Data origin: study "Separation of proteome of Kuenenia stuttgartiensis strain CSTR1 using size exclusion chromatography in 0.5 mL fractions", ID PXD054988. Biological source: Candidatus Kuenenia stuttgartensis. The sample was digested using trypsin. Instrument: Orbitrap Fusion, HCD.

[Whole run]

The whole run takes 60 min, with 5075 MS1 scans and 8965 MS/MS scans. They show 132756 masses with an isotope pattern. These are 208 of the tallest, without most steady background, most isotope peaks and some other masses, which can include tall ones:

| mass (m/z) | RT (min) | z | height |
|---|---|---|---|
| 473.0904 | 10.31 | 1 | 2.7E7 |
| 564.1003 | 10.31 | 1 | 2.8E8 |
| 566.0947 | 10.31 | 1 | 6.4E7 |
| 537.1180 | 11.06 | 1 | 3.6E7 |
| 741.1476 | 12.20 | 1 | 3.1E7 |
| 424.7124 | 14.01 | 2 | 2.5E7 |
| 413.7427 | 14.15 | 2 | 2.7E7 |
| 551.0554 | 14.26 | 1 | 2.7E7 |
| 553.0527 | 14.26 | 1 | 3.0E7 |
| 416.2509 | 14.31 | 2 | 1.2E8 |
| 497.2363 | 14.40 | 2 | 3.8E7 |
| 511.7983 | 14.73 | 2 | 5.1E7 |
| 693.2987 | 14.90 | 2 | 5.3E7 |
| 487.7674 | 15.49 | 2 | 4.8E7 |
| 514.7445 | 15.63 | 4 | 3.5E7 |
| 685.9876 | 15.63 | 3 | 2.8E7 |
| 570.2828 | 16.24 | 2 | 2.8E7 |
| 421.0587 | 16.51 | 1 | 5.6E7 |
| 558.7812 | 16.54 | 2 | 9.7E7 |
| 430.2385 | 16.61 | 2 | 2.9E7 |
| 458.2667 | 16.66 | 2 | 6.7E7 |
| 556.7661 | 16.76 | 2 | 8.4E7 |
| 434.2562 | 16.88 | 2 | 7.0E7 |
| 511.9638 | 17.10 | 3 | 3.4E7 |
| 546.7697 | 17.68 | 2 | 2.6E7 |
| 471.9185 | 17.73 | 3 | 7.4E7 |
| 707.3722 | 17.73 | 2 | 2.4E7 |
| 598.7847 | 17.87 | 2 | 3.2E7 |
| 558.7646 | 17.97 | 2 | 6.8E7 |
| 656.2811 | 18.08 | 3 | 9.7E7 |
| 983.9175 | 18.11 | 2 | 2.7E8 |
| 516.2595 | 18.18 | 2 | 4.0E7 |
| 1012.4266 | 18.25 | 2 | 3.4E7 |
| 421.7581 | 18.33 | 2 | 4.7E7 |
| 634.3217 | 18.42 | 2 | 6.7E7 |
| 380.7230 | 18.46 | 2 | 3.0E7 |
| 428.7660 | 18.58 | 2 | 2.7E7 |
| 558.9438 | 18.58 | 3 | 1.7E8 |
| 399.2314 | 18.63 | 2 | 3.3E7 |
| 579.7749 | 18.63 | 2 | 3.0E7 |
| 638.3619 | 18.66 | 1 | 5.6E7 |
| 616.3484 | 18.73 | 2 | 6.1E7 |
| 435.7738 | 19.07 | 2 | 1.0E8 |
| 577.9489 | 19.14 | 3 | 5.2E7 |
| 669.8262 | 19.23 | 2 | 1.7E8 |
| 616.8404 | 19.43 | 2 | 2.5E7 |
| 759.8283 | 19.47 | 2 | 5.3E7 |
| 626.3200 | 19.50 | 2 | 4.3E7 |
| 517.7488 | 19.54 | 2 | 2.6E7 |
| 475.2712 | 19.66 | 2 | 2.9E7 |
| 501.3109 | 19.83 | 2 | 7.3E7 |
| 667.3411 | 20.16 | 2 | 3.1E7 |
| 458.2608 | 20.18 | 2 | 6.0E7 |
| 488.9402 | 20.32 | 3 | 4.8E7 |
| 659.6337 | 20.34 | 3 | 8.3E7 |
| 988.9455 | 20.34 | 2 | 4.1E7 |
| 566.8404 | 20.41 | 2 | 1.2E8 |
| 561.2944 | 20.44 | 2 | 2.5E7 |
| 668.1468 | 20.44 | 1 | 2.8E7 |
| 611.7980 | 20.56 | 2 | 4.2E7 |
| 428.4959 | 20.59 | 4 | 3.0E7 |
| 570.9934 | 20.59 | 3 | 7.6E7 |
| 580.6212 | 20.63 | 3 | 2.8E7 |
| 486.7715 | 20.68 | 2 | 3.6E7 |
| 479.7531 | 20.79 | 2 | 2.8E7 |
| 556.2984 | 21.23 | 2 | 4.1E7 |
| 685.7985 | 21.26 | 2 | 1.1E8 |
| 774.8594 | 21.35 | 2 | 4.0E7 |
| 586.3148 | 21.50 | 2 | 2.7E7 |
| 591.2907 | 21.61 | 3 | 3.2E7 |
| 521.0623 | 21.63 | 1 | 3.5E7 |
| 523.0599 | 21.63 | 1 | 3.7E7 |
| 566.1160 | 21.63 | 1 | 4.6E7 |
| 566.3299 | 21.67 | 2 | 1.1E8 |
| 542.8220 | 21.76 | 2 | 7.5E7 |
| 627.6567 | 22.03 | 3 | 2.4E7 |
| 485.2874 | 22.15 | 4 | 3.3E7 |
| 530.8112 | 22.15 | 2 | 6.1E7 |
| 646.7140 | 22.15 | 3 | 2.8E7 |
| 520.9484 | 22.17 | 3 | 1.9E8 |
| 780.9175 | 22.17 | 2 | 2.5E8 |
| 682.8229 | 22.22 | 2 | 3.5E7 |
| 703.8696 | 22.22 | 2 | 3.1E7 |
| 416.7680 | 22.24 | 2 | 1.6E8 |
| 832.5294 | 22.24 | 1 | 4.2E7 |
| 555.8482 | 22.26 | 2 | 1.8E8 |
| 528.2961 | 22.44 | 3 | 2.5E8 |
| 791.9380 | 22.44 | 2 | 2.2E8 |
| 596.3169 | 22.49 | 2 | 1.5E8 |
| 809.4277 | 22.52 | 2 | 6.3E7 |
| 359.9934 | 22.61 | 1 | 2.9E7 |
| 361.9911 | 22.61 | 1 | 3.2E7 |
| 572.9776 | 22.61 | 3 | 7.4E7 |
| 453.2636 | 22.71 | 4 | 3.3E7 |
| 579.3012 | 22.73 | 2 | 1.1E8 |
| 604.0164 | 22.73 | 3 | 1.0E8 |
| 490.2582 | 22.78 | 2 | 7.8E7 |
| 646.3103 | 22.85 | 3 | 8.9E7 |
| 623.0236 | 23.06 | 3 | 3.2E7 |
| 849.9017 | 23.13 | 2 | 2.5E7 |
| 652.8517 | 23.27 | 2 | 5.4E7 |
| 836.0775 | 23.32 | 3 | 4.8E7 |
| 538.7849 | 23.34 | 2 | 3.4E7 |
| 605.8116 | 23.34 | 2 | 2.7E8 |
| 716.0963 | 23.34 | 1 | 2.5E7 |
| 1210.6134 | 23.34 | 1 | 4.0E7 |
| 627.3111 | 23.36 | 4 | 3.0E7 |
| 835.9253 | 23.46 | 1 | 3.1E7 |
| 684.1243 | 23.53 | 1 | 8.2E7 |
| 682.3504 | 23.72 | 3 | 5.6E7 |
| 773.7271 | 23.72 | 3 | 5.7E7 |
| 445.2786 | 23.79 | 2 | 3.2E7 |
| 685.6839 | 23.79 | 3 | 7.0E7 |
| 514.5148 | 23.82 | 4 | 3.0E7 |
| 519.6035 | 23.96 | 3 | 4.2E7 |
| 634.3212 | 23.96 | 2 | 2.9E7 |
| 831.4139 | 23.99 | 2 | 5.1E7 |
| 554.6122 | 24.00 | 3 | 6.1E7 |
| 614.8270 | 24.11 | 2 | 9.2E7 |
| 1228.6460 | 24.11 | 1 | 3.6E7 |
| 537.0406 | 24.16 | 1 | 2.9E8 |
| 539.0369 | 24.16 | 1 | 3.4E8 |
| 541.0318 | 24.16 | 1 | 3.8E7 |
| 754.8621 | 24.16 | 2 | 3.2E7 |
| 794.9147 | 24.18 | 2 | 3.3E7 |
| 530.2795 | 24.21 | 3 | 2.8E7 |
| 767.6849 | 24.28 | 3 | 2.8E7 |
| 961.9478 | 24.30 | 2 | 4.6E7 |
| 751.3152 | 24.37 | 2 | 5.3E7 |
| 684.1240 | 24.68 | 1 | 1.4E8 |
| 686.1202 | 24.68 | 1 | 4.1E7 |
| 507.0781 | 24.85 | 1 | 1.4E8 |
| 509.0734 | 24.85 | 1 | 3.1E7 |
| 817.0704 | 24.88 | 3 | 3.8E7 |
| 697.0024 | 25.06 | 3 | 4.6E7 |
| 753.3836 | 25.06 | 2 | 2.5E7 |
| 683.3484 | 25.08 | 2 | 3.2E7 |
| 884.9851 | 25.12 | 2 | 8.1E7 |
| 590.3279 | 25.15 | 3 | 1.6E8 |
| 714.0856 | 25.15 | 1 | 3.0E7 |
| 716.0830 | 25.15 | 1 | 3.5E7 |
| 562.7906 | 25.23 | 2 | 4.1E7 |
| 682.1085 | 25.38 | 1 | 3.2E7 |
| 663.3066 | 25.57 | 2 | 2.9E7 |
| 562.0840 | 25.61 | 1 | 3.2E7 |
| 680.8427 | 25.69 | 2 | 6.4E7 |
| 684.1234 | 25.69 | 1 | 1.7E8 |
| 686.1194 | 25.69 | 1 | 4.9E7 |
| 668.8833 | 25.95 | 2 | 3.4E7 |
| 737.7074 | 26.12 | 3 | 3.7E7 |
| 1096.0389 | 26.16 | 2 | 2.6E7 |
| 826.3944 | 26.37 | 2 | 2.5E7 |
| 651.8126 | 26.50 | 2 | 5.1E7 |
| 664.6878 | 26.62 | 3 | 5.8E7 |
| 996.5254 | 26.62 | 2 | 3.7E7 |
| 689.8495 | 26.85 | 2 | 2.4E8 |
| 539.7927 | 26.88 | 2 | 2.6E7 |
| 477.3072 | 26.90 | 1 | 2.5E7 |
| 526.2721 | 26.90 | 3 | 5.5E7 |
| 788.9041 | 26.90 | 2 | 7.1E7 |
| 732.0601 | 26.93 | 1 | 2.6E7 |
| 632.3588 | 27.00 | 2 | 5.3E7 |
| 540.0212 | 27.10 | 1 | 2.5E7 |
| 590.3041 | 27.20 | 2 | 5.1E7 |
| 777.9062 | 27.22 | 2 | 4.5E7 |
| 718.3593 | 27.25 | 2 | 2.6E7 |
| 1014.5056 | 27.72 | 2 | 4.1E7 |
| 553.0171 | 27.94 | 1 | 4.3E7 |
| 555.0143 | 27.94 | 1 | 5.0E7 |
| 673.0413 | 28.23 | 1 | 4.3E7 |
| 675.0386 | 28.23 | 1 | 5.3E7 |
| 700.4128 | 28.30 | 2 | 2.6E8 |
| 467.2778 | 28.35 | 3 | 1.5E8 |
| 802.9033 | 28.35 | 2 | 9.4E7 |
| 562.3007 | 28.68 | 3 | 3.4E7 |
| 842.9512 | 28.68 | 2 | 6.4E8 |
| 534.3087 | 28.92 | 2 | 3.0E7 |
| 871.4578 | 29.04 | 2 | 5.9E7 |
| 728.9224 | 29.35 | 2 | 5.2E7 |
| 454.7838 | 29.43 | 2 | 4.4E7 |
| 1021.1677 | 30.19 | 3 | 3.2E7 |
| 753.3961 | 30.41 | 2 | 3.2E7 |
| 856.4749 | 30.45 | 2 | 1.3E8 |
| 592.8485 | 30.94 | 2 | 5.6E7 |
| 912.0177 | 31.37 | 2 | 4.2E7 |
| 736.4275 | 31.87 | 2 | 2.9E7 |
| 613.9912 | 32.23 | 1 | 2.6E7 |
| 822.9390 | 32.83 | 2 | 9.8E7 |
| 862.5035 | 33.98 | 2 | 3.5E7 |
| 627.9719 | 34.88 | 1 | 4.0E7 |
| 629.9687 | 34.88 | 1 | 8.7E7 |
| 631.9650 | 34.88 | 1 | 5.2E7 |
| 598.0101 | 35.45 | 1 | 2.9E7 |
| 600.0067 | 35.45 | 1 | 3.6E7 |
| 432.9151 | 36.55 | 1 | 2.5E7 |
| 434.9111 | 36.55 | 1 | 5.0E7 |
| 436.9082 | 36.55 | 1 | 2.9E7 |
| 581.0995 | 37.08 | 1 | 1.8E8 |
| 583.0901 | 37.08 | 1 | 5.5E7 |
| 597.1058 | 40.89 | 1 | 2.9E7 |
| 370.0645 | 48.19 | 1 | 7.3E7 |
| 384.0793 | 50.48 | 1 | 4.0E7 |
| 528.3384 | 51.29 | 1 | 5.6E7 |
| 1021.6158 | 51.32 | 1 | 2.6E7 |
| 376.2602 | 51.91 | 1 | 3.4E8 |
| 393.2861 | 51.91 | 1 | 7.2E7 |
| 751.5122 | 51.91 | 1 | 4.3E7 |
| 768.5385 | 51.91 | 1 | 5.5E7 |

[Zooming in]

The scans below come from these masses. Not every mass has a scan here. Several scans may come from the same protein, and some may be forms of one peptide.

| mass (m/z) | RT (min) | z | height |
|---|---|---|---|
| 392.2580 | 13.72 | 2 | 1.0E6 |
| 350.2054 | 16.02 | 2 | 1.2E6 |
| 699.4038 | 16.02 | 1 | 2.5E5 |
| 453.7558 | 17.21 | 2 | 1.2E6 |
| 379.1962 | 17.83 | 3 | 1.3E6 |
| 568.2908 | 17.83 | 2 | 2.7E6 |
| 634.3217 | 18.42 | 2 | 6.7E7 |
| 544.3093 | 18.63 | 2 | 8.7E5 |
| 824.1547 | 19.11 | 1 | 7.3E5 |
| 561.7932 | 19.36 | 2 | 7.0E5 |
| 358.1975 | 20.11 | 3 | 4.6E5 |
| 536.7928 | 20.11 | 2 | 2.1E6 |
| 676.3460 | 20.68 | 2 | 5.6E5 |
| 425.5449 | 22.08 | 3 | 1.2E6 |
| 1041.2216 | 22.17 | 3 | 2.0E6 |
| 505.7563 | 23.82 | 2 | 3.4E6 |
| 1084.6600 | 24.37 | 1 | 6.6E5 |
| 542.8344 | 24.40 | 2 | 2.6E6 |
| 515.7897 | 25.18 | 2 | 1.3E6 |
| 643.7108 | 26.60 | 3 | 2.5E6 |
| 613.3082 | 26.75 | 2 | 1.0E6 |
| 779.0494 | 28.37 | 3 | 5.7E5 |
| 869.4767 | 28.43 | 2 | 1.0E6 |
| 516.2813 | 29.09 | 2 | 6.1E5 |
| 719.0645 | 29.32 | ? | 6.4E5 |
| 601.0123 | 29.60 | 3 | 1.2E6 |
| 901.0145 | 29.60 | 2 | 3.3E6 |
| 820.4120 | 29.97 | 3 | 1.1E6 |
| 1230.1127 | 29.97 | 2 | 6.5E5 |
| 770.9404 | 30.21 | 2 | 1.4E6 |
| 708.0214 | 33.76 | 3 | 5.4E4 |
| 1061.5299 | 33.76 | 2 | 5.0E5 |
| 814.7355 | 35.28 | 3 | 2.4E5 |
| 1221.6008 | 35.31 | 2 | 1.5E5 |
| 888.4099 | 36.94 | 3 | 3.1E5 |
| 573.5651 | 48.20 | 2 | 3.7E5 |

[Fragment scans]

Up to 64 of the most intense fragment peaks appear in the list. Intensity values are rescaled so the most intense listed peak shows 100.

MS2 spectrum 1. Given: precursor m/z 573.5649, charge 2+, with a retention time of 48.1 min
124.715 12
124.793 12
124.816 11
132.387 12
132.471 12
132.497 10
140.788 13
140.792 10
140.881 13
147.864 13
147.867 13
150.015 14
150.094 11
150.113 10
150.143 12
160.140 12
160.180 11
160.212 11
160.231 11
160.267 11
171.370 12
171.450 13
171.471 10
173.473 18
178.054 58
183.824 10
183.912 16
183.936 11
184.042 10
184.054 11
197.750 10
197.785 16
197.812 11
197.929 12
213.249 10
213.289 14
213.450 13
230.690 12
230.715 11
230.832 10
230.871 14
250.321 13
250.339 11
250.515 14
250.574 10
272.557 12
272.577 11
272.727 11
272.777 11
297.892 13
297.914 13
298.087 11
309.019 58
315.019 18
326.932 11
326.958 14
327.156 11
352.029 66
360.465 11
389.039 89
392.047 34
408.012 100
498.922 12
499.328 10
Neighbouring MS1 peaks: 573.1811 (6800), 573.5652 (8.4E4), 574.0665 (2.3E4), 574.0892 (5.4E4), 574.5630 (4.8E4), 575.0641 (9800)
ID: unknown

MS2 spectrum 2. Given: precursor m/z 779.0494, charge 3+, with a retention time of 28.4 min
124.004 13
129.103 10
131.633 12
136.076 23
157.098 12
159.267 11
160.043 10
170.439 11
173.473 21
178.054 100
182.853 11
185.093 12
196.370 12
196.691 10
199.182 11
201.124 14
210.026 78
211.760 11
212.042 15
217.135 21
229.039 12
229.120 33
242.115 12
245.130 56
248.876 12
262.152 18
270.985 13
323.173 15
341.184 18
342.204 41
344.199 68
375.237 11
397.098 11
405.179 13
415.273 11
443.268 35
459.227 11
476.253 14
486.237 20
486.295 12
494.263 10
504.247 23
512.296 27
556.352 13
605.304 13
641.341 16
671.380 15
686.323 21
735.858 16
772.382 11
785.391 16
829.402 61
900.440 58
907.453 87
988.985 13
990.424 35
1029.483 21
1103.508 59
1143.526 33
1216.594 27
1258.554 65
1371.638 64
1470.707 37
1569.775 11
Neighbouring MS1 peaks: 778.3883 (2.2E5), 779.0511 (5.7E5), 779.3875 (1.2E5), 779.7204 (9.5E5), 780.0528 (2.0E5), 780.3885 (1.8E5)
ID: VGTTYPFVVLDNEAGMEHLSR
Match probability: 99%
Fragment assignments: y_2 +SR (262.152) | y_3 +L (375.237) | y_4 +H (512.296) | y_5 +E (641.341) | y_6 +M (772.382) | y_7 +G (829.402) | y_8 +A (900.440) | y_9 +E (1029.483) | y_10 +N (1143.526) | y_11 +D (1258.554) | y_12 +L (1371.638) | y_12++ (686.323) | y_13 +V (1470.707) | y_13++ (735.858) | y_14 +V (1569.775) | y_14++ (785.391) | y_16++ +PF (907.453) | y_17++ +Y (988.985) | b_2 +VG (157.098) | b_4-H2O (341.184) | b_5-H2O (504.247) | a_2 (129.103) | LS internal (201.124) | PF-CO internal (217.135) | PF internal (245.130) | PFV internal (344.199) | PFVV internal (443.268) | PFVVL internal (556.352) | PFVVLD internal (671.380) | imm. Y (136.076)
Further peaks fit a co-eluting peptide: DLLIINDDC[+57.0215]PELK, 2+, precursor 779.40. Ions: b_2 (229.120) | b_3 (342.204) | y_4 (486.295) | y_8 (990.424) | y_9 (1103.508) | y_10 (1216.594)

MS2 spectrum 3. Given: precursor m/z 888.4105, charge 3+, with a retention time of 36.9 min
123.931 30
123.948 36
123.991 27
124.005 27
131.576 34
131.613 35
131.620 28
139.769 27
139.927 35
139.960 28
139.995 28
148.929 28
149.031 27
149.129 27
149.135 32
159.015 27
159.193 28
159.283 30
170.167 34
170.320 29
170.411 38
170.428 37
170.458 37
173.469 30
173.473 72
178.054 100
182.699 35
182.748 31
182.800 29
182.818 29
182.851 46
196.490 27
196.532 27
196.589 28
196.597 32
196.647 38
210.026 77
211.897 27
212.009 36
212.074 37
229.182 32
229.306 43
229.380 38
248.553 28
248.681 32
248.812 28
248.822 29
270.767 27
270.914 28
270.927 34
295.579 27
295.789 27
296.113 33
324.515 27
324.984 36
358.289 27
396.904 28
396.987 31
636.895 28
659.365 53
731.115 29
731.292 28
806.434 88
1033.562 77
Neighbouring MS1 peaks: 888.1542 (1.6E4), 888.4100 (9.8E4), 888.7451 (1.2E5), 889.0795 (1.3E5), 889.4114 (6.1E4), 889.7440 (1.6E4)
ID: NAEGDDSPATAQQDMVNIFGQWLR
Match probability: 60%
Fragment assignments: y_5 (659.365) | y_6 +F (806.434) | y_8 +NI (1033.562)

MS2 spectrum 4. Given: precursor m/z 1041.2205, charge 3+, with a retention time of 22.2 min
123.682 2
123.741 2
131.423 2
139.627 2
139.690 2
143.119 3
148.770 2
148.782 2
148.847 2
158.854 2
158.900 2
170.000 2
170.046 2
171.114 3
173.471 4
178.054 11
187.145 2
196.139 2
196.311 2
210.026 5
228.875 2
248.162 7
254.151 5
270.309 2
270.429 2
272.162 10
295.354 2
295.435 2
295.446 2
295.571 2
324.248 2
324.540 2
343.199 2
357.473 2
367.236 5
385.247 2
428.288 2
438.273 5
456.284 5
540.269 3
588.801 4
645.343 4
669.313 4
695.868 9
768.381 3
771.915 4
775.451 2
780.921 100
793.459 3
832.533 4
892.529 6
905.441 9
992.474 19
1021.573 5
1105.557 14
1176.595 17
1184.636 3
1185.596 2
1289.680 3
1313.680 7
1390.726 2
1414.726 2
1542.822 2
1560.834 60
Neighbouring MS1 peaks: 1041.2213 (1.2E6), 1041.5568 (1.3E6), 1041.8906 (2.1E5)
ID: unknown

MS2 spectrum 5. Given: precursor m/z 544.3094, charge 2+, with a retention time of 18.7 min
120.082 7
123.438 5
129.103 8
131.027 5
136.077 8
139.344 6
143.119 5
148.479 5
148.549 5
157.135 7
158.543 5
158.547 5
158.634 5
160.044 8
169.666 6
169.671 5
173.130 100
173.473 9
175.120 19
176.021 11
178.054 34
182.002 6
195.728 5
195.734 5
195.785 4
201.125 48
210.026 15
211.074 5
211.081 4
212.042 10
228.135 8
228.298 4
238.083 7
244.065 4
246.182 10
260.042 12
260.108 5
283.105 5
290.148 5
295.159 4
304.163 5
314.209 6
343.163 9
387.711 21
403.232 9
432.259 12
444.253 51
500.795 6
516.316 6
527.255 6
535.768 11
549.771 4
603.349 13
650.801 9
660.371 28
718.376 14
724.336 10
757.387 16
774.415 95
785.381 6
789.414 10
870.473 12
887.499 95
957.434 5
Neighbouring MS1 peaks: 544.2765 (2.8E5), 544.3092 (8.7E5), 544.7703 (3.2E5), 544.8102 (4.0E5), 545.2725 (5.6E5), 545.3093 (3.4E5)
ID: SIINDIKER
Match probability: 99%
Fragment assignments: y_1 +R (175.120) | y_2 +E (304.163) | y_3 +K (432.259) | y_5 +DI (660.371) | y_6 +N (774.415) | y_6++ (387.711) | y_7 +I (887.499) | y_7++ (444.253) | y_8++ +I (500.795) | b_2 +SI (201.125) | b_3 +I (314.209) | y_6-NH3 (757.387) | y_7-NH3 (870.473) | a_2 (173.130) | IN internal (228.135) | IND internal (343.163)

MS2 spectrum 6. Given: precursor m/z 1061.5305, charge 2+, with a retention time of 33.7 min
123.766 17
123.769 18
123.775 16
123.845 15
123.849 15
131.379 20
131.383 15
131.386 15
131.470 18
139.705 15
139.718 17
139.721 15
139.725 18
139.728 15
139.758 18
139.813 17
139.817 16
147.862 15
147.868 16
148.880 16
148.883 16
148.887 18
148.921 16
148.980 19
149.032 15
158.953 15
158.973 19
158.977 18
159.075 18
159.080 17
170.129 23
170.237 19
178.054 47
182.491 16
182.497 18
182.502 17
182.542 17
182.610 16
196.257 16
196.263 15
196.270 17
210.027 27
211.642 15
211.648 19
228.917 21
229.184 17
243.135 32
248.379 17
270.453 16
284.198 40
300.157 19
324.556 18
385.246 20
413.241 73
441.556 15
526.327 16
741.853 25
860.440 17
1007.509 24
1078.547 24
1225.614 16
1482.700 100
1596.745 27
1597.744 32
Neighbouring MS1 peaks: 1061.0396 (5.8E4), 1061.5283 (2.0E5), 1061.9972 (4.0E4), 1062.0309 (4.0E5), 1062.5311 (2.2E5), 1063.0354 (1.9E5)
ID: GLIEINPC[+57.0215]FAFNEEDLIK
Match probability: 90%
Fragment assignments: y_7 (860.440) | y_8 +F (1007.509) | y_9 +A (1078.547) | y_10 +F (1225.614) | y_12 +PC[+57.0215] (1482.700) | y_12++ (741.853) | y_13 +N (1596.745) | b_3 +GLI (284.198) | b_4 +E (413.241) | b_5 +I (526.327) | a_4 (385.246) | y_13 iso1 (1597.744)

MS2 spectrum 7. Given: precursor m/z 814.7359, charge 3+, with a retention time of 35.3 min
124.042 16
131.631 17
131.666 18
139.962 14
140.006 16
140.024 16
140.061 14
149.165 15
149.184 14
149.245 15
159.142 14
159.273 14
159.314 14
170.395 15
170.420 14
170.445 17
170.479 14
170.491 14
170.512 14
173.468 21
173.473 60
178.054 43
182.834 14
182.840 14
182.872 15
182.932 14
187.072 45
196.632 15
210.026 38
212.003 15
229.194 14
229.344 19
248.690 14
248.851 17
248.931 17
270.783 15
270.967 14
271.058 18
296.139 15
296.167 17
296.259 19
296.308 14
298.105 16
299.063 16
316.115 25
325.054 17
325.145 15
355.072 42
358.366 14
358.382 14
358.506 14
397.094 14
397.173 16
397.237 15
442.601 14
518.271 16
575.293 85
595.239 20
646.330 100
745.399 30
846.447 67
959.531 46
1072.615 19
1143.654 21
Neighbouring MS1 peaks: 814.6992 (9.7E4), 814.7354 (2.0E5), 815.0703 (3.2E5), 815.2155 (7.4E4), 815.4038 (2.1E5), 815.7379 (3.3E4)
ID: [-17.0265]-QVGEESLC[+57.0215]NGEIAILTVAGGQGTR
Match probability: 90%
Fragment assignments: y_5 (518.271) | y_6 +G (575.293) | y_7 +A (646.330) | y_8 +V (745.399) | y_9 +T (846.447) | y_10 +L (959.531) | y_11 +I (1072.615) | y_12 +A (1143.654) | b_4 (397.173) | b_6-H2O (595.239) | GEE-H2O internal (298.105) | GEE internal (316.115)

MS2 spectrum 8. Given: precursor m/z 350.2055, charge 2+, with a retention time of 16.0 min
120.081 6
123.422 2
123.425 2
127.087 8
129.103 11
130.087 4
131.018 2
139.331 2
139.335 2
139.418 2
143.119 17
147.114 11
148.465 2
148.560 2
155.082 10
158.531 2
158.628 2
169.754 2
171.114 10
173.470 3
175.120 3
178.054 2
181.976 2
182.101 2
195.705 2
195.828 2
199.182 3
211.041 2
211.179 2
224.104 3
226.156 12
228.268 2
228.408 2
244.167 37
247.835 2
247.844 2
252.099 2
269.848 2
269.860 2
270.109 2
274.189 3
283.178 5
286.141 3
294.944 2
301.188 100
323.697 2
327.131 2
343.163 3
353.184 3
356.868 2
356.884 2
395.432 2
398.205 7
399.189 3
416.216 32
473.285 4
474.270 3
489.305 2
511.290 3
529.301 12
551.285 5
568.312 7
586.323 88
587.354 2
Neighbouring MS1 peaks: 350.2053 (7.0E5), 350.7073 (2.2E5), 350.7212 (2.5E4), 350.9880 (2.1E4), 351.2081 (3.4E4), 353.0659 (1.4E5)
ID: LGIDGPK
Match probability: 99%
Fragment assignments: y_1 +K (147.114) | y_2 +P (244.167) | y_3 +G (301.188) | y_4 +D (416.216) | y_5 +I (529.301) | y_6 +G (586.323) | b_2 +LG (171.114) | y_1-H2O (129.103) | y_1-NH3 (130.087) | y_2-H2O (226.156) | y_3-H2O (283.178) | y_4-H2O (398.205) | y_4-NH3 (399.189) | y_5-H2O (511.290) | y_6-H2O (568.312) | a_2 (143.119) | GP-CO internal (127.087) | GP internal (155.082) | DGP internal (270.109) | GID internal (286.141) | GIDG internal (343.163)

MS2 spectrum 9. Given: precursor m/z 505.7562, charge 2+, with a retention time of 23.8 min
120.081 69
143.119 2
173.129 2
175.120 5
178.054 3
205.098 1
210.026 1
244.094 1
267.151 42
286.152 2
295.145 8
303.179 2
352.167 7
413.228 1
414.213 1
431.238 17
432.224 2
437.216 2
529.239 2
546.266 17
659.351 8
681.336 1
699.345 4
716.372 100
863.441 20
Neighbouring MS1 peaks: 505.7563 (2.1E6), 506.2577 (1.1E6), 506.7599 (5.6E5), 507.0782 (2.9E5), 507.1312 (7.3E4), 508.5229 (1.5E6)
ID: FFGLDQQR
Match probability: 99%
Fragment assignments: y_1 +R (175.120) | y_2 +Q (303.179) | y_3 +Q (431.238) | y_4 +D (546.266) | y_5 +L (659.351) | y_6 +G (716.372) | y_7 +F (863.441) | y_7++ (432.224) | b_2 +FF (295.145) | b_3 +G (352.167) | y_2-NH3 (286.152) | y_3-H2O (413.228) | y_3-NH3 (414.213) | y_4-NH3 (529.239) | y_6-NH3 (699.345) | a_2 (267.151) | FG internal (205.098) | DQ internal (244.094) | imm. F (120.081)

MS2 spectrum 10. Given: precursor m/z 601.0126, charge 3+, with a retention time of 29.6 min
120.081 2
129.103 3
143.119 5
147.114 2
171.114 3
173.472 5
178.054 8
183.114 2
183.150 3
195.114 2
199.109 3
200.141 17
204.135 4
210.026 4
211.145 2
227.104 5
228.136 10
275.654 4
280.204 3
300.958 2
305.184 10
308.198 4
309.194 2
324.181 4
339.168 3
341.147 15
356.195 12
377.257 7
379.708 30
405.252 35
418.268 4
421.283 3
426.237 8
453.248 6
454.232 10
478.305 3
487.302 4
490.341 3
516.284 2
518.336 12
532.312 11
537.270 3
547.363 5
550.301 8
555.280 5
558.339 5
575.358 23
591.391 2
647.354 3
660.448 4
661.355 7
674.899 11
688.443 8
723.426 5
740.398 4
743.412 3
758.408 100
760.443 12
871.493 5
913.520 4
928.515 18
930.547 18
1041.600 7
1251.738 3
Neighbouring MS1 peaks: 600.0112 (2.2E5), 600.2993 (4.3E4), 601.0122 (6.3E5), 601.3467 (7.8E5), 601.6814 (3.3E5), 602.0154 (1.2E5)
ID: NLQPPPIIGIPENITGK
Match probability: 99%
Fragment assignments: y_1 +K (147.114) | y_2 +G (204.135) | y_3 +T (305.184) | y_4 +I (418.268) | y_5 +N (532.312) | y_6 +E (661.355) | y_7 +P (758.408) | y_7++ (379.708) | y_8 +I (871.493) | y_9 +G (928.515) | y_10 +I (1041.600) | y_12 +PI (1251.738) | y_13++ +P (674.899) | y_14++ +P (723.426) | b_2 +NL (228.136) | b_3 +Q (356.195) | b_4 +P (453.248) | b_5 +P (550.301) | b_6 +P (647.354) | b_7 +I (760.443) | b_9 +IG (930.547) | y_1-H2O (129.103) | y_7-H2O (740.398) | b_3-NH3 (339.168) | b_7-NH3 (743.412) | b_9-NH3 (913.520) | a_2 (200.141) | IG-CO internal (143.119) | IG internal (171.114) | PI-CO internal (183.150) | PP internal (195.114) | PE-CO internal (199.109) | PI internal (211.145) | PE internal (227.104) | PPI internal (308.198) | PEN internal (341.147) | PPPI internal (405.252) | PPII internal (421.283) | IPEN internal (454.232) | PPIIG internal (478.305) | PPPII internal (518.336) | PENIT internal (555.280) | PPPIIG internal (575.358) | PPIIGI internal (591.391)

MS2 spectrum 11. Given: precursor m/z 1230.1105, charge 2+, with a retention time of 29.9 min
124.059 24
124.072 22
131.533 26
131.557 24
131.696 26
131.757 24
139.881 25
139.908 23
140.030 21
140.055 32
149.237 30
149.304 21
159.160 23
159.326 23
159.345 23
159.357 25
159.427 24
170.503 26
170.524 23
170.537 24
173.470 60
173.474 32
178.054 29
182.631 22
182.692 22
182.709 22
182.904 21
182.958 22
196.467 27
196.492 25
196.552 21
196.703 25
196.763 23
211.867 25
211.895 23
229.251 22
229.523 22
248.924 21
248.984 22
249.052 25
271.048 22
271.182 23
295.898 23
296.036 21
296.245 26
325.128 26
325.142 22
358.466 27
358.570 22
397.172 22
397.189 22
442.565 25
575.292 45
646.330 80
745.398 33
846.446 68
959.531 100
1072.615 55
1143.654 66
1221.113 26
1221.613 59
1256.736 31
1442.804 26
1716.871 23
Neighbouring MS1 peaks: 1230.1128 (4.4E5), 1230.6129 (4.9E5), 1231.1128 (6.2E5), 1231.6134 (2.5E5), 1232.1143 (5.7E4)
Relative to scan 7, this peptide measures about 17.02 Da heavier. Shared peaks include scan 7's y_6, y_7, y_8, y_9, y_10, y_11 and y_12.
ID: QVGEESLC[+57.0215]NGEIAILTVAGGQGTR
Match probability: 90%
Fragment assignments: y_6 (575.292) | y_7 +A (646.330) | y_8 +V (745.398) | y_9 +T (846.446) | y_10 +L (959.531) | y_11 +I (1072.615) | y_12 +A (1143.654) | y_13 +I (1256.736) | y_15 +GE (1442.804) | y_17 +C[+57.0215]N (1716.871) | b_4-NH3 (397.172) | precursor-H2O++ (1221.113) | precursor-NH3++ (1221.613)

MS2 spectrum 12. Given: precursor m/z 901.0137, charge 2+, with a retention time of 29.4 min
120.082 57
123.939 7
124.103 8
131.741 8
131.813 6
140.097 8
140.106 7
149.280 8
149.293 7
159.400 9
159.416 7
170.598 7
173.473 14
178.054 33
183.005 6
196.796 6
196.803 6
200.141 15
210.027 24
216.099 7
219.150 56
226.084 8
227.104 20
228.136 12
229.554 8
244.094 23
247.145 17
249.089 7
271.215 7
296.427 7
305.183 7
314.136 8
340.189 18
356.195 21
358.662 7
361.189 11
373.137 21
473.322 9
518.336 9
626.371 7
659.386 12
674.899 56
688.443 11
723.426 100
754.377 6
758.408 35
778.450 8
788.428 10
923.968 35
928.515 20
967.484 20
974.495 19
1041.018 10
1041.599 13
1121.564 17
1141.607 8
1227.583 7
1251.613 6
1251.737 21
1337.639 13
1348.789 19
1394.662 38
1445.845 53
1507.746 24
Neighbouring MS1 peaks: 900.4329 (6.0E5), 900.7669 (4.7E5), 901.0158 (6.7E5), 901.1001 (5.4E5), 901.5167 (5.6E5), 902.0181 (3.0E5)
Same neutral mass as scan 10, in a different charge state and at about the same time. The peaks in common include scan 10's b_3, y_3, y_7, y_9, y_10, y_12, y_13++ and y_14++.
ID: NLQPPPIIGIPENITGK
Match probability: 99%
Fragment assignments: y_3 +TGK (305.183) | y_7 (758.408) | y_9 +GI (928.515) | y_10 +I (1041.599) | y_12 +PI (1251.737) | y_12++ (626.371) | y_13 +P (1348.789) | y_13++ (674.899) | y_14 +P (1445.845) | y_14++ (723.426) | b_2 +NL (228.136) | b_3 +Q (356.195) | y_15-H2O++ (778.450) | a_2 (200.141) | IPE internal (340.189) | PPPII internal (518.336)
Further peaks fit a co-eluting peptide: FVNEEFSPEILGSEFGEEGEGLRK, 3+, precursor 900.43. Ions: b_2 (247.145) | b_3 (361.189) | y_4 (473.322) | y_6 (659.386) | y_7 (788.428) | y_9 (974.495) | y_10 (1121.564) | y_12 (1337.639) | y_13 (1394.662) | y_14 (1507.746)

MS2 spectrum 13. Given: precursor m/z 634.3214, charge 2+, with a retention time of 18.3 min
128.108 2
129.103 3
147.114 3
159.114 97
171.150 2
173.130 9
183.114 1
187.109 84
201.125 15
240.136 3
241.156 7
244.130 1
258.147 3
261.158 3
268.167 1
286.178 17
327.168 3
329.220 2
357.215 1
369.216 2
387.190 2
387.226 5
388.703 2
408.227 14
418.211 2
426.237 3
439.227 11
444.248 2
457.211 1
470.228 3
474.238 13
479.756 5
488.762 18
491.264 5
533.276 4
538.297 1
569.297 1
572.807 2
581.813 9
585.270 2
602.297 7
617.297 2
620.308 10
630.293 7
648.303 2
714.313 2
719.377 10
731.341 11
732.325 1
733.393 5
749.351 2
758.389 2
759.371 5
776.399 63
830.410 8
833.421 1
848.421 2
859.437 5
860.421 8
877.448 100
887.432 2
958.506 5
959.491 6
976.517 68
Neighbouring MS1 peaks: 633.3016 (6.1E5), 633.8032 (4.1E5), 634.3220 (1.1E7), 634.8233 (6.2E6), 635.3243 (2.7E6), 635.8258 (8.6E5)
ID: no confident match

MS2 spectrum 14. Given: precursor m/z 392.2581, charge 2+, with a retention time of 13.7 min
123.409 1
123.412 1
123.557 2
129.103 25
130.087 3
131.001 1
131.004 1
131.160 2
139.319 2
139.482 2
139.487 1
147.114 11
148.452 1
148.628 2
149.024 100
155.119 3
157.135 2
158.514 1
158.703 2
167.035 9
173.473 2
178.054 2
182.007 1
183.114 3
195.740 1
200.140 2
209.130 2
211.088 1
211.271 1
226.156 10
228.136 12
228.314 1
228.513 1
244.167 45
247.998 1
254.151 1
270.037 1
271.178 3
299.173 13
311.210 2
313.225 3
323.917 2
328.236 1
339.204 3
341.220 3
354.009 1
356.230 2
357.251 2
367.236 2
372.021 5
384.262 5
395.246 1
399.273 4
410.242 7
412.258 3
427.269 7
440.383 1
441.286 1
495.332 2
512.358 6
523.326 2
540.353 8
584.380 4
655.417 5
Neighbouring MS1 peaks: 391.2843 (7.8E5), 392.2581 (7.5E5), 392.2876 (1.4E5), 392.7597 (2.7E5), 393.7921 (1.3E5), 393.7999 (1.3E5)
ID: KAGVAIPK
Match probability: 99%
Fragment assignments: y_1 +K (147.114) | y_2 +P (244.167) | y_3 +I (357.251) | y_6 +GVA (584.380) | y_7 +A (655.417) | b_2 +KA (200.140) | b_4 +GV (356.230) | b_5 +A (427.269) | b_6 +I (540.353) | y_1-H2O (129.103) | y_1-NH3 (130.087) | y_2-H2O (226.156) | b_2-NH3 (183.114) | b_4-NH3 (339.204) | b_5-NH3 (410.242) | b_6-NH3 (523.326) | a_4 (328.236) | a_5 (399.273) | a_6 (512.358) | AGV internal (228.136) | AGVA internal (299.173) | GVAI internal (341.220)

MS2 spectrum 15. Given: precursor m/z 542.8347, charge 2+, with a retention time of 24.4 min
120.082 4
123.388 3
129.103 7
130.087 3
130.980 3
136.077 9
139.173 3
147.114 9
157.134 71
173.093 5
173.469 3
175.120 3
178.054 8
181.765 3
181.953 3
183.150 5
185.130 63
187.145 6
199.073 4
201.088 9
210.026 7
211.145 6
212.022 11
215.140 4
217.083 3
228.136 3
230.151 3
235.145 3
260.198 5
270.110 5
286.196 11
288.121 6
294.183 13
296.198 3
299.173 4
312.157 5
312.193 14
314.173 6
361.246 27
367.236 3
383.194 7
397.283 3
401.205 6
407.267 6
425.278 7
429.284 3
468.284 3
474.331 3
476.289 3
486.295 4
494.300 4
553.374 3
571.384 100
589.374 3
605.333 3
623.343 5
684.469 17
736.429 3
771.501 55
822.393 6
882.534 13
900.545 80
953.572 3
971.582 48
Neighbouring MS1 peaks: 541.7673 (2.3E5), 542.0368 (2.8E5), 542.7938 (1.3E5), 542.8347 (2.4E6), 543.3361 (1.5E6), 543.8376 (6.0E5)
ID: LAESLPITIK
Match probability: 99%
Fragment assignments: y_1 +K (147.114) | y_2 +I (260.198) | y_3 +T (361.246) | y_4 +I (474.331) | y_5 +P (571.384) | y_5++ (286.196) | y_6 +L (684.469) | y_7 +S (771.501) | y_8 +E (900.545) | y_9 +A (971.582) | y_9++ (486.295) | b_2 +LA (185.130) | b_3 +E (314.173) | b_4 +S (401.205) | y_1-H2O (129.103) | y_1-NH3 (130.087) | y_5-H2O (553.374) | y_8-H2O (882.534) | y_9-H2O (953.572) | b_4-H2O (383.194) | a_2 (157.134) | AE-CO internal (173.093) | LP-CO internal (183.150) | IT-CO internal (187.145) | ES-H2O internal (199.073) | AE internal (201.088) | LP internal (211.145) | IT internal (215.140) | ES internal (217.083) | AES-H2O internal (270.110) | AES internal (288.121) | PIT-H2O internal (294.183) | PIT internal (312.193) | LPIT internal (425.278)

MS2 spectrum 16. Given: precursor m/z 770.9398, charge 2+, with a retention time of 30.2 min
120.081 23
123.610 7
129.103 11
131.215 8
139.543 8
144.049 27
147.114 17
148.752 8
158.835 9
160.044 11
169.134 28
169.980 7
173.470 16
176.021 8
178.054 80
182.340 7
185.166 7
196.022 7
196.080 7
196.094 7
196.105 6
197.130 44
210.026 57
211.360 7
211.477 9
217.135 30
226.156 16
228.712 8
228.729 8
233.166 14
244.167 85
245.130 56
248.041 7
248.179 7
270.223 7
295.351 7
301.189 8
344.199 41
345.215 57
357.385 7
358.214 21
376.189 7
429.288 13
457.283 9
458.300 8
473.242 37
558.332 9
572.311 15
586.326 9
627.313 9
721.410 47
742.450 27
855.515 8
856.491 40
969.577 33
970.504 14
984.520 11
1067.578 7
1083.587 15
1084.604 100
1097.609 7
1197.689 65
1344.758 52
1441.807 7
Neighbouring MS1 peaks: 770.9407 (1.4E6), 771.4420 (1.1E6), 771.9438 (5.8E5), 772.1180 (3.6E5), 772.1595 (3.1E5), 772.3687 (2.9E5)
ID: VPFIDLNGNLITPK
Match probability: 99%
Fragment assignments: y_1 +K (147.114) | y_2 +P (244.167) | y_3 +T (345.215) | y_4 +I (458.300) | y_7 +GNL (742.450) | y_8 +N (856.491) | y_9 +L (969.577) | y_10 +D (1084.604) | y_11 +I (1197.689) | y_12 +F (1344.758) | y_13 +P (1441.807) | y_13++ (721.410) | b_2 +VP (197.130) | b_3 +F (344.199) | b_4 +I (457.283) | b_5 +D (572.311) | b_9 (970.504) | b_10 +L (1083.587) | y_1-H2O (129.103) | y_2-H2O (226.156) | y_10-NH3 (1067.578) | a_2 (169.134) | a_4 (429.288) | PF-CO internal (217.135) | PF internal (245.130) | PFI internal (358.214) | FID internal (376.189) | PFID internal (473.242) | PFIDL internal (586.326) | imm. F (120.081)

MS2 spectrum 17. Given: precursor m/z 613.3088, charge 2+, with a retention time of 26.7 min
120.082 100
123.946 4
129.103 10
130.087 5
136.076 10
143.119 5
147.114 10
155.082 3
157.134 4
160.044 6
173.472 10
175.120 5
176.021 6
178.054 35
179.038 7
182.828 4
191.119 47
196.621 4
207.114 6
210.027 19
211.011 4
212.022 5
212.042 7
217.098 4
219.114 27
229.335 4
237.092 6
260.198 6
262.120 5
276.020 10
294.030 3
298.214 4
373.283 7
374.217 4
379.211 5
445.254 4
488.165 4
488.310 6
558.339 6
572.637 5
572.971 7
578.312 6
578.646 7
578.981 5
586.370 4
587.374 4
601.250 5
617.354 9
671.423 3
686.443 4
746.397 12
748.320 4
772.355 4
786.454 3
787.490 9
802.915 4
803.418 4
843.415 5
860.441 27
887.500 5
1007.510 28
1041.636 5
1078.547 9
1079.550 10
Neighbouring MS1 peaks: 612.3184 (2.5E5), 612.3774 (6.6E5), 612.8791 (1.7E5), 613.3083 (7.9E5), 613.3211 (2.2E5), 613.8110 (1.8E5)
Relative to scan 6, the neutral mass is about 896.44 Da lighter. Shared peaks include scan 6's y_7, y_8 and y_9.
ID: FAFNEEDLIK
Match probability: 99%
Fragment assignments: y_1 +K (147.114) | y_2 +I (260.198) | y_3 +L (373.283) | y_4 +D (488.310) | y_5 +E (617.354) | y_6 +E (746.397) | y_7 +N (860.441) | y_8 +F (1007.510) | y_9 +A (1078.547) | b_2 +FA (219.114) | y_1-H2O (129.103) | y_1-NH3 (130.087) | y_7-NH3 (843.415) | a_2 (191.119) | FN internal (262.120) | NEED internal (488.165) | imm. F (120.082) | y_9 iso1 (1079.550)

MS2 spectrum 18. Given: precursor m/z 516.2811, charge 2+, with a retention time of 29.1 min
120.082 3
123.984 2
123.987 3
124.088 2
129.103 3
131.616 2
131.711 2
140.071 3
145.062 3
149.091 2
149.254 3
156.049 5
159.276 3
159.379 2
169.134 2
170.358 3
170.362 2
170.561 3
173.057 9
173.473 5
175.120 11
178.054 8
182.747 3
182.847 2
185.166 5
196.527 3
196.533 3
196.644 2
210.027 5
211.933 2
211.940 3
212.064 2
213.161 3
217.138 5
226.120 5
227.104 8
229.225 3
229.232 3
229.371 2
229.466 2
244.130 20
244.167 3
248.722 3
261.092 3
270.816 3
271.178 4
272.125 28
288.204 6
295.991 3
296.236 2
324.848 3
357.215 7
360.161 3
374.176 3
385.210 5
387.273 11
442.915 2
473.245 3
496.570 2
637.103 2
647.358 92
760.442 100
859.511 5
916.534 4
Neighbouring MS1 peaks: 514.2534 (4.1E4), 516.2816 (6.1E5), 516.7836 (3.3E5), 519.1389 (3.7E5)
ID: N[+0.9840]GVLMEVIR
Match probability: 99%
Fragment assignments: y_1 +R (175.120) | y_2 +I (288.204) | y_3 +V (387.273) | y_5 +ME (647.358) | y_6 +L (760.442) | y_7 +V (859.511) | y_8 +G (916.534) | b_2 +N[+0.9840]G (173.057) | b_3 +V (272.125) | b_4 +L (385.210) | y_2-NH3 (271.178) | a_2 (145.062) | a_3 (244.130) | a_4 (357.215) | VL-CO internal (185.166) | VL internal (213.161) | ME internal (261.092) | MEV internal (360.161) | LME internal (374.176) | VLME internal (473.245)

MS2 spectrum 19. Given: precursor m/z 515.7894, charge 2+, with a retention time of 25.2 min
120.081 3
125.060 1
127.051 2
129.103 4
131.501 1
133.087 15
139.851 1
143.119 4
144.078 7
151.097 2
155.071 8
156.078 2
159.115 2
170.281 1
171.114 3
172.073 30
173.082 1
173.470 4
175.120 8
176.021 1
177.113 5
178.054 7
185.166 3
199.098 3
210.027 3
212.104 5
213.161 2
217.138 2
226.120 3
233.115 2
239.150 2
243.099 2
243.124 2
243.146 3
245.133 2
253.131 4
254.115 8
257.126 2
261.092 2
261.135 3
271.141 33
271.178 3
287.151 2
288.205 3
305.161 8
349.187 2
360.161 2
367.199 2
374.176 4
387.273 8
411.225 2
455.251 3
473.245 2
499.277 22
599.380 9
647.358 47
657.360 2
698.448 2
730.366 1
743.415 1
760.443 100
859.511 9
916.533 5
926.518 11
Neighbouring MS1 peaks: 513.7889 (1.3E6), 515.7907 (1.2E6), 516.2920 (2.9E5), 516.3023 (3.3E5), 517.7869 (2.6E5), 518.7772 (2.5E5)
Relative to scan 18, the neutral mass is about 0.98 Da lighter. Shared peaks include that scan's y_1, y_2, y_3, y_5, y_6, y_7 and y_8. Shifted by that mass: that scan's b_2 to 172.073, b_3 to 271.141.
ID: NGVLMEVIR
Match probability: 99%
Fragment assignments: y_1 +R (175.120) | y_2 +I (288.205) | y_3 +V (387.273) | y_5 +ME (647.358) | y_6 +L (760.443) | y_7 +V (859.511) | y_8 +G (916.533) | b_2 +NG (172.073) | b_3 +V (271.141) | y_2-NH3 (271.178) | y_6-NH3 (743.415) | b_3-H2O (253.131) | b_3-NH3 (254.115) | b_4-NH3 (367.199) | a_2 (144.078) | a_3 (243.146) | VL-CO internal (185.166) | VL internal (213.161) | LM-CO internal (217.138) | LM internal (245.133) | ME internal (261.092) | MEV internal (360.161) | LME internal (374.176) | VLME internal (473.245)

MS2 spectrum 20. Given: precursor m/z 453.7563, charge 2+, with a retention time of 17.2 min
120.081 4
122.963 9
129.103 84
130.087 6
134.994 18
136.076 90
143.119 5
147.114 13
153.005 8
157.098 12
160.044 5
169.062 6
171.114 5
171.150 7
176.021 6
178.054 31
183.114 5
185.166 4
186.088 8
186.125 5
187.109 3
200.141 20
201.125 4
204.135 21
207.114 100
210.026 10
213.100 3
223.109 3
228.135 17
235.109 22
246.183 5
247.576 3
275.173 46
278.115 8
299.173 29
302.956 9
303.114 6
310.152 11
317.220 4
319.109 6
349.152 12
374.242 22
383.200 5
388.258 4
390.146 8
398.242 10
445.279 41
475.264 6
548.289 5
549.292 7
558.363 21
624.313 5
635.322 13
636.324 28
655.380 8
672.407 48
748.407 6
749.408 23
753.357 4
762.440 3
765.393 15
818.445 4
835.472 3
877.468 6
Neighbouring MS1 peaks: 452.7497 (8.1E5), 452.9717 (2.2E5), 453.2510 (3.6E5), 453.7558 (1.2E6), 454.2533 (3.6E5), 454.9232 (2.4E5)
ID: AYNIAVAGK
Match probability: 99%
Fragment assignments: y_1 +K (147.114) | y_2 +G (204.135) | y_3 +A (275.173) | y_4 +V (374.242) | y_5 +A (445.279) | y_6 +I (558.363) | y_7 +N (672.407) | y_8 +Y (835.472) | b_2 +AY (235.109) | b_3 +N (349.152) | y_1-H2O (129.103) | y_1-NH3 (130.087) | y_2-H2O (186.125) | y_2-NH3 (187.109) | y_7-NH3 (655.380) | y_8-NH3 (818.445) | a_2 (207.114) | AV-CO internal (143.119) | AV internal (171.114) | NI-CO internal (200.141) | NI internal (228.135) | YN internal (278.115) | NIA internal (299.173) | NIAV internal (398.242) | imm. Y (136.076)
Further peaks fit a co-eluting peptide: GVLSC[+57.0215]AAVK, 2+, precursor 452.75. Ions: b_2 (157.098) | y_2 (246.183) | y_3 (317.220) | y_4 (388.258) | y_5 (548.289) | y_6 (635.322) | y_7 (748.407)

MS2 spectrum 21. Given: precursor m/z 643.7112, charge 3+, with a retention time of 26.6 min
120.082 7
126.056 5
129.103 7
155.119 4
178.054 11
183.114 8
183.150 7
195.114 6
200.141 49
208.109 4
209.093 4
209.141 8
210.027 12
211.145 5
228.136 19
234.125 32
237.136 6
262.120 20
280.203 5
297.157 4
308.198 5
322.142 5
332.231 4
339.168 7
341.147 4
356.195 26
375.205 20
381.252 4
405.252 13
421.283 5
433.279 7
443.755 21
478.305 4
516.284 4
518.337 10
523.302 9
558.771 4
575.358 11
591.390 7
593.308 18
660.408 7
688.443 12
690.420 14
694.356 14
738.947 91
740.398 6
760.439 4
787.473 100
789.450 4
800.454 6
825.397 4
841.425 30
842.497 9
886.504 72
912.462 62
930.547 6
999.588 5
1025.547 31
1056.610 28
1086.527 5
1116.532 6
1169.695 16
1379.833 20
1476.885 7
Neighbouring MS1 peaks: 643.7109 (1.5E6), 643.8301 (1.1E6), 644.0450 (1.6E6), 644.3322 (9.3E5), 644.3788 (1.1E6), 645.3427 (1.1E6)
Compared with scan 10, this peptide measures about 128.10 Da heavier. Recurring here: that scan's b_2, b_3, b_7 and b_9. Shifted by that mass: scan 10's y_2 to 332.231 (y_3 here), y_3 to 433.279 (y_4 here), y_5 to 660.408 (y_6 here), y_6 to 789.450 (y_7 here), y_7 to 886.504 (y_8 here).
ID: NLQPPPIIGIPENITGKK
Match probability: 99%
Fragment assignments: y_3 +GKK (332.231) | y_4 +T (433.279) | y_6 +NI (660.408) | y_7 +E (789.450) | y_8 +P (886.504) | y_8++ (443.755) | y_9 +I (999.588) | y_10 +G (1056.610) | y_11 +I (1169.695) | y_13 +PI (1379.833) | y_13++ (690.420) | y_14 +P (1476.885) | y_14++ (738.947) | y_15++ +P (787.473) | b_2 +NL (228.136) | b_3 +Q (356.195) | b_7 (760.439) | b_9 +IG (930.547) | y_1-H2O (129.103) | y_16-H2O++ (842.497) | b_3-NH3 (339.168) | a_2 (200.141) | PI-CO internal (183.150) | PP internal (195.114) | PI internal (211.145) | PPI internal (308.198) | PEN internal (341.147) | PIIG internal (381.252) | PPPI internal (405.252) | PPII internal (421.283) | PPIIG internal (478.305) | PPPII internal (518.337) | PPPIIG internal (575.358) | PPIIGI internal (591.390)

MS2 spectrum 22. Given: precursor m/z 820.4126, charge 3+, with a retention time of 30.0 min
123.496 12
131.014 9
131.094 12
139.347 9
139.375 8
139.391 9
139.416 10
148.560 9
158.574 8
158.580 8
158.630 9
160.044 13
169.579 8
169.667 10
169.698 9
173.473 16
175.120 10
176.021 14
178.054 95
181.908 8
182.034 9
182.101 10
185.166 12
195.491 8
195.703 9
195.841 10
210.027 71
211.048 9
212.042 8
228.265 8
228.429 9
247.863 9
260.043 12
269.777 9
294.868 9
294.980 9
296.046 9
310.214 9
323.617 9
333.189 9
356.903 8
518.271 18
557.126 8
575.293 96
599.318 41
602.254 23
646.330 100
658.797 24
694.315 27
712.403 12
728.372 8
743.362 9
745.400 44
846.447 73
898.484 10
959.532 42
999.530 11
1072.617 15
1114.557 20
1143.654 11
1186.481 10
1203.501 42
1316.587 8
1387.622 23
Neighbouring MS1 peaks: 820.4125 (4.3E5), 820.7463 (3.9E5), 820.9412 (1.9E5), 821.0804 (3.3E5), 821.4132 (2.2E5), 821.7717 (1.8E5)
The same neutral mass as scan 11, in a different charge state and at about the same time. Shared peaks include scan 11's y_6, y_7, y_8, y_9, y_10, y_11 and y_12.
ID: QVGEESLC[+57.0215]NGEIAILTVAGGQGTR
Match probability: 99%
Fragment assignments: y_1 +R (175.120) | y_3 +GT (333.189) | y_5 +GQ (518.271) | y_6 +G (575.293) | y_7 +A (646.330) | y_8 +V (745.400) | y_9 +T (846.447) | y_10 +L (959.532) | y_11 +I (1072.617) | y_12 +A (1143.654) | b_7 (743.362) | b_11 (1203.501) | b_12 +I (1316.587) | b_13 +A (1387.622) | y_8-NH3 (728.372) | b_11-NH3 (1186.481)

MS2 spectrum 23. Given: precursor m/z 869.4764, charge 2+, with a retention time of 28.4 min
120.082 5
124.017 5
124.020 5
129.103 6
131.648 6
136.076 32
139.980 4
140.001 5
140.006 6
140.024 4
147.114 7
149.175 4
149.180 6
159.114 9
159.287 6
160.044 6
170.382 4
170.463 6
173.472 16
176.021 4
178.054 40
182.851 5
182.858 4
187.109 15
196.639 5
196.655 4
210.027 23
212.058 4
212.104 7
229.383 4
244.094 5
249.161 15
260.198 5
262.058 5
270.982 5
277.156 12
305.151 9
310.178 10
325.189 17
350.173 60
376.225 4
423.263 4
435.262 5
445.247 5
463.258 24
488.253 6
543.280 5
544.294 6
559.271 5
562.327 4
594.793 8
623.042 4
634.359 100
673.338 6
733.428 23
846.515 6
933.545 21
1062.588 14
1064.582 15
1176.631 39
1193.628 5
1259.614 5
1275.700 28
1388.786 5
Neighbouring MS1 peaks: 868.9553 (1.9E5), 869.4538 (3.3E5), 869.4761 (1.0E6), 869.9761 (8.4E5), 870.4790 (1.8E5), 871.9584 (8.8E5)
ID: SVYIVNESIVPNIYK
Match probability: 99%
Fragment assignments: y_1 +K (147.114) | y_2 +Y (310.178) | y_3 +I (423.263) | y_5 +PN (634.359) | y_6 +V (733.428) | y_7 +I (846.515) | y_8 +S (933.545) | y_9 +E (1062.588) | y_10 +N (1176.631) | y_11 +V (1275.700) | y_12 +I (1388.786) | b_2 +SV (187.109) | b_3 +Y (350.173) | b_4 +I (463.258) | b_5 +V (562.327) | y_1-H2O (129.103) | b_4-H2O (445.247) | a_2 (159.114) | a_4 (435.262) | PN internal (212.104) | NE internal (244.094) | YI-CO internal (249.161) | YI internal (277.156) | PNI internal (325.189) | VYI internal (376.225) | PNIY internal (488.253) | imm. Y (136.076)
Further peaks fit a co-eluting peptide: KGQMVEPFAEAAFALK, 2+, precursor 868.96. Ions: y_2 (260.198) | b_5 (544.294) | b_6 (673.338) | y_10 (1064.582) | y_11 (1193.628) | b_12 (1259.614)

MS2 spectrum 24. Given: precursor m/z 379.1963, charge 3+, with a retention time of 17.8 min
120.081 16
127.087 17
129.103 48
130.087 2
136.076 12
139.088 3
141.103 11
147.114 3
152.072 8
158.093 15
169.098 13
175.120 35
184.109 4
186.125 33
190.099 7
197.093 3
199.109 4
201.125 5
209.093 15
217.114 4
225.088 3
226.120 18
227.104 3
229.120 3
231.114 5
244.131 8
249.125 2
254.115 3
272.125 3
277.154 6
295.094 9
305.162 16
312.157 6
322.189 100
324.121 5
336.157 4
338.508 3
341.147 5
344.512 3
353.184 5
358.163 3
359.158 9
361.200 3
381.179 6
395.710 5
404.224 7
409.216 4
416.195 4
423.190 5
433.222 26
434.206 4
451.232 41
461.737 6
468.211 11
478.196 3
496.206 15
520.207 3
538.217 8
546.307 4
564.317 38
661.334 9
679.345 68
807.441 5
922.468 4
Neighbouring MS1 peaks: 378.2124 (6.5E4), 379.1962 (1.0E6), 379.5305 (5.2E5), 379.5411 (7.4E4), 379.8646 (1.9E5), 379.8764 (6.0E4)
ID: NVDKDLEFR
Match probability: 99%
Fragment assignments: y_1 +R (175.120) | y_2 +F (322.189) | y_3 +E (451.232) | y_3++ (226.120) | y_4 +L (564.317) | y_5 +D (679.345) | y_6 +K (807.441) | y_6++ (404.224) | y_7 +D (922.468) | y_7++ (461.737) | y_1-NH3 (158.093) | y_2-NH3 (305.162) | y_3-H2O (433.222) | y_3-NH3 (434.206) | y_3-H2O++ (217.114) | y_4-H2O (546.307) | y_5-H2O (661.334) | y_6-NH3++ (395.710) | b_2-NH3 (197.093) | a_2 (186.125) | DL-CO internal (201.125) | DL internal (229.120) | DK internal (244.131) | DLE internal (358.163) | DKD internal (359.158) | imm. F (120.081)

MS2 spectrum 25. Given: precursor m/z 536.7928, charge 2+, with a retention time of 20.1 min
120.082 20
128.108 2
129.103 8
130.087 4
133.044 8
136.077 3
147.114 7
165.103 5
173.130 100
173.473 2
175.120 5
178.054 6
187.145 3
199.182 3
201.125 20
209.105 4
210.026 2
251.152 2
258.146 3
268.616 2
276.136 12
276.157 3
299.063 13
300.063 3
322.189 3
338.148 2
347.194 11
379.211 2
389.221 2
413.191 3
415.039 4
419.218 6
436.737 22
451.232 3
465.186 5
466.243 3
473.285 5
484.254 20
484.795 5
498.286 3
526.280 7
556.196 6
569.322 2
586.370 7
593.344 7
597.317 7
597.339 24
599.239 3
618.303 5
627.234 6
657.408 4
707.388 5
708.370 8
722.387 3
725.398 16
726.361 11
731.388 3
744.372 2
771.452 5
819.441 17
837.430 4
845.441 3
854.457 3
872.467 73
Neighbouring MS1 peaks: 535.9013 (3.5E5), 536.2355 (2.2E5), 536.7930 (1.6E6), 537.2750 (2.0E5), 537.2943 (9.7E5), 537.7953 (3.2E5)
ID: SIFQLHAEK
Match probability: 99%
Fragment assignments: y_1 +K (147.114) | y_2 +E (276.157) | y_3 +A (347.194) | y_4 +H (484.254) | y_5 +L (597.339) | y_6 +Q (725.398) | y_7 +F (872.467) | y_7++ (436.737) | b_2 +SI (201.125) | y_1-H2O (129.103) | y_1-NH3 (130.087) | y_2-H2O (258.146) | y_4-H2O (466.243) | y_6-H2O (707.388) | y_6-NH3 (708.370) | y_7-H2O (854.457) | a_2 (173.130) | HA internal (209.105) | LH internal (251.152) | FQ internal (276.136) | LHA internal (322.189) | HAE internal (338.148) | QLH internal (379.211) | IFQ internal (389.221) | LHAE internal (451.232) | FQLH internal (526.280) | imm. F (120.082)

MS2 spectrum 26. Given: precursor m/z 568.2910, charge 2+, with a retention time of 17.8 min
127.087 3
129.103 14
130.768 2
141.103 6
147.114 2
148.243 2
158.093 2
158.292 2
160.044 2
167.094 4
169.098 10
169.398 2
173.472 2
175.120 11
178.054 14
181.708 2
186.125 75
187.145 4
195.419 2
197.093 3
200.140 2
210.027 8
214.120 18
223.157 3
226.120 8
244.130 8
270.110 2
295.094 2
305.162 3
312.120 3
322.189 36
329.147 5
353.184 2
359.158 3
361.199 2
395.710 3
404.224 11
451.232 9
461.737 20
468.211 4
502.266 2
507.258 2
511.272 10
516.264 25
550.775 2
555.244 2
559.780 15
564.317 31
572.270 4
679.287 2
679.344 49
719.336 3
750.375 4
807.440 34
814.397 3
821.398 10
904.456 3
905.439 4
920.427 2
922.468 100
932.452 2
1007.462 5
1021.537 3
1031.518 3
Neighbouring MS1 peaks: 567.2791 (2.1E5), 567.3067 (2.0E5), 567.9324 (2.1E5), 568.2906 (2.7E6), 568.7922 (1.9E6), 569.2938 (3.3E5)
Same neutral mass as scan 24, in a different charge state and at about the same time. Recurring here: scan 24's y_2, y_3, y_4, y_5, y_6, y_6++, y_7 and y_7++.
ID: NVDKDLEFR
Match probability: 99%
Fragment assignments: y_1 +R (175.120) | y_2 +F (322.189) | y_3 +E (451.232) | y_4 +L (564.317) | y_5 +D (679.344) | y_6 +K (807.440) | y_6++ (404.224) | y_7 +D (922.468) | y_7++ (461.737) | y_8 +V (1021.537) | y_8++ (511.272) | b_2 +NV (214.120) | b_3 +D (329.147) | b_5 +KD (572.270) | b_7 +LE (814.397) | y_1-NH3 (158.093) | y_2-NH3 (305.162) | y_6-NH3++ (395.710) | y_7-H2O (904.456) | y_7-NH3 (905.439) | y_8-H2O++ (502.266) | b_2-NH3 (197.093) | b_3-NH3 (312.120) | b_5-NH3 (555.244) | a_2 (186.125) | precursor-NH3++ (559.780) | DK internal (244.130) | DKD internal (359.158)

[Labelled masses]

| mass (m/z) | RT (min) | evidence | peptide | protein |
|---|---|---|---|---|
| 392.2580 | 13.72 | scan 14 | KAGVAIPK | uap1 |
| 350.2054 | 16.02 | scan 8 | LGIDGPK | uap1 |
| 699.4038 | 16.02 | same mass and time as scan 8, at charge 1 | LGIDGPK | uap1 |
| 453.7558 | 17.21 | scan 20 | AYNIAVAGK | acsF |
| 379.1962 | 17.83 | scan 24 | NVDKDLEFR | uap1 |
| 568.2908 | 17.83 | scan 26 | NVDKDLEFR | uap1 |
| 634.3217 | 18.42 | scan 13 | unassigned | - |
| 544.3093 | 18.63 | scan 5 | SIINDIKER | uap1 |
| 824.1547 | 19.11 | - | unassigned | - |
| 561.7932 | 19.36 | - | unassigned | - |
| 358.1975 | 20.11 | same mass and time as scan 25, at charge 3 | SIFQLHAEK | uap1 |
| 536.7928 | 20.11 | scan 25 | SIFQLHAEK | uap1 |
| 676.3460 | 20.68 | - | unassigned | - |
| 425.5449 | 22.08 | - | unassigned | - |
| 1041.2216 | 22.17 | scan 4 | unassigned | - |
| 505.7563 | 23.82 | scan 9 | FFGLDQQR | uap1 |
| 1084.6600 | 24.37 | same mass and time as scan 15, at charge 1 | LAESLPITIK | acsF |
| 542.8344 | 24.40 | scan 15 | LAESLPITIK | acsF |
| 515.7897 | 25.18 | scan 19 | NGVLMEVIR | uap1 |
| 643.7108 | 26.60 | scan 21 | NLQPPPIIGIPENITGKK | uap1 |
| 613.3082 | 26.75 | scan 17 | FAFNEEDLIK | uap1 |
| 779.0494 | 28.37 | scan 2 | VGTTYPFVVLDNEAGMEHLSR | acsF |
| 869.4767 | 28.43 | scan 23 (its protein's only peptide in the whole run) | SVYIVNESIVPNIYK | Putative bifunctional oligoribonuclease and PAP phosphatase NrnA (A0A2C9CH02) (rests on one peptide) |
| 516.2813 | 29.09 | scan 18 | N[+0.9840]GVLMEVIR | uap1 |
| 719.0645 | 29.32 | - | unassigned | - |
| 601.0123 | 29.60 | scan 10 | NLQPPPIIGIPENITGK | uap1 |
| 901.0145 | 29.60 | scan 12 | NLQPPPIIGIPENITGK | uap1 |
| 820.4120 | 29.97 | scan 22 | QVGEESLC[+57.0215]NGEIAILTVAGGQGTR | uap1 |
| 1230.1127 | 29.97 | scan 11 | QVGEESLC[+57.0215]NGEIAILTVAGGQGTR | uap1 |
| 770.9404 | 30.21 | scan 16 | VPFIDLNGNLITPK | uap1 |
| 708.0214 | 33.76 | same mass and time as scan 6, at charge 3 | GLIEINPC[+57.0215]FAFNEEDLIK | uap1 |
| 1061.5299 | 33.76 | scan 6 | GLIEINPC[+57.0215]FAFNEEDLIK | uap1 |
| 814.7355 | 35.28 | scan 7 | [-17.0265]-QVGEESLC[+57.0215]NGEIAILTVAGGQGTR | uap1 |
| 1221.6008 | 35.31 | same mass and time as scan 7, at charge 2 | [-17.0265]-QVGEESLC[+57.0215]NGEIAILTVAGGQGTR | uap1 |
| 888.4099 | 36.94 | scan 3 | NAEGDDSPATAQQDMVNIFGQWLR (uncertain) | uap1, if the peptide is right |
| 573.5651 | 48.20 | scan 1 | unassigned | - |

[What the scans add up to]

- Scans 2, 15 and 20: 3 peptides of Similar to nickel insertase (AcsF) of CODH/ACS complex (acsF, Q1PYX5, Kuenenia stuttgartiensis). These scans cover residues 2-10, 123-143 and 172-181 of its 256 residues.
- Scans 5, 6, 7, 8, 9, 10, 11, 12, 14, 16, 17, 18, 19, 21, 22, 24, 25 and 26: 13 peptides of Putative UDP-N-acetylglucosamine pyrophosphorylase (uap1, Q1PVM4, Kuenenia stuttgartiensis). These scans cover residues 76-93, 100-130, 142-150, 185-192, 236-244, 359-372, 392-400, 433-440 and 448-474 of its 479 residues. Scan 3 may belong here too.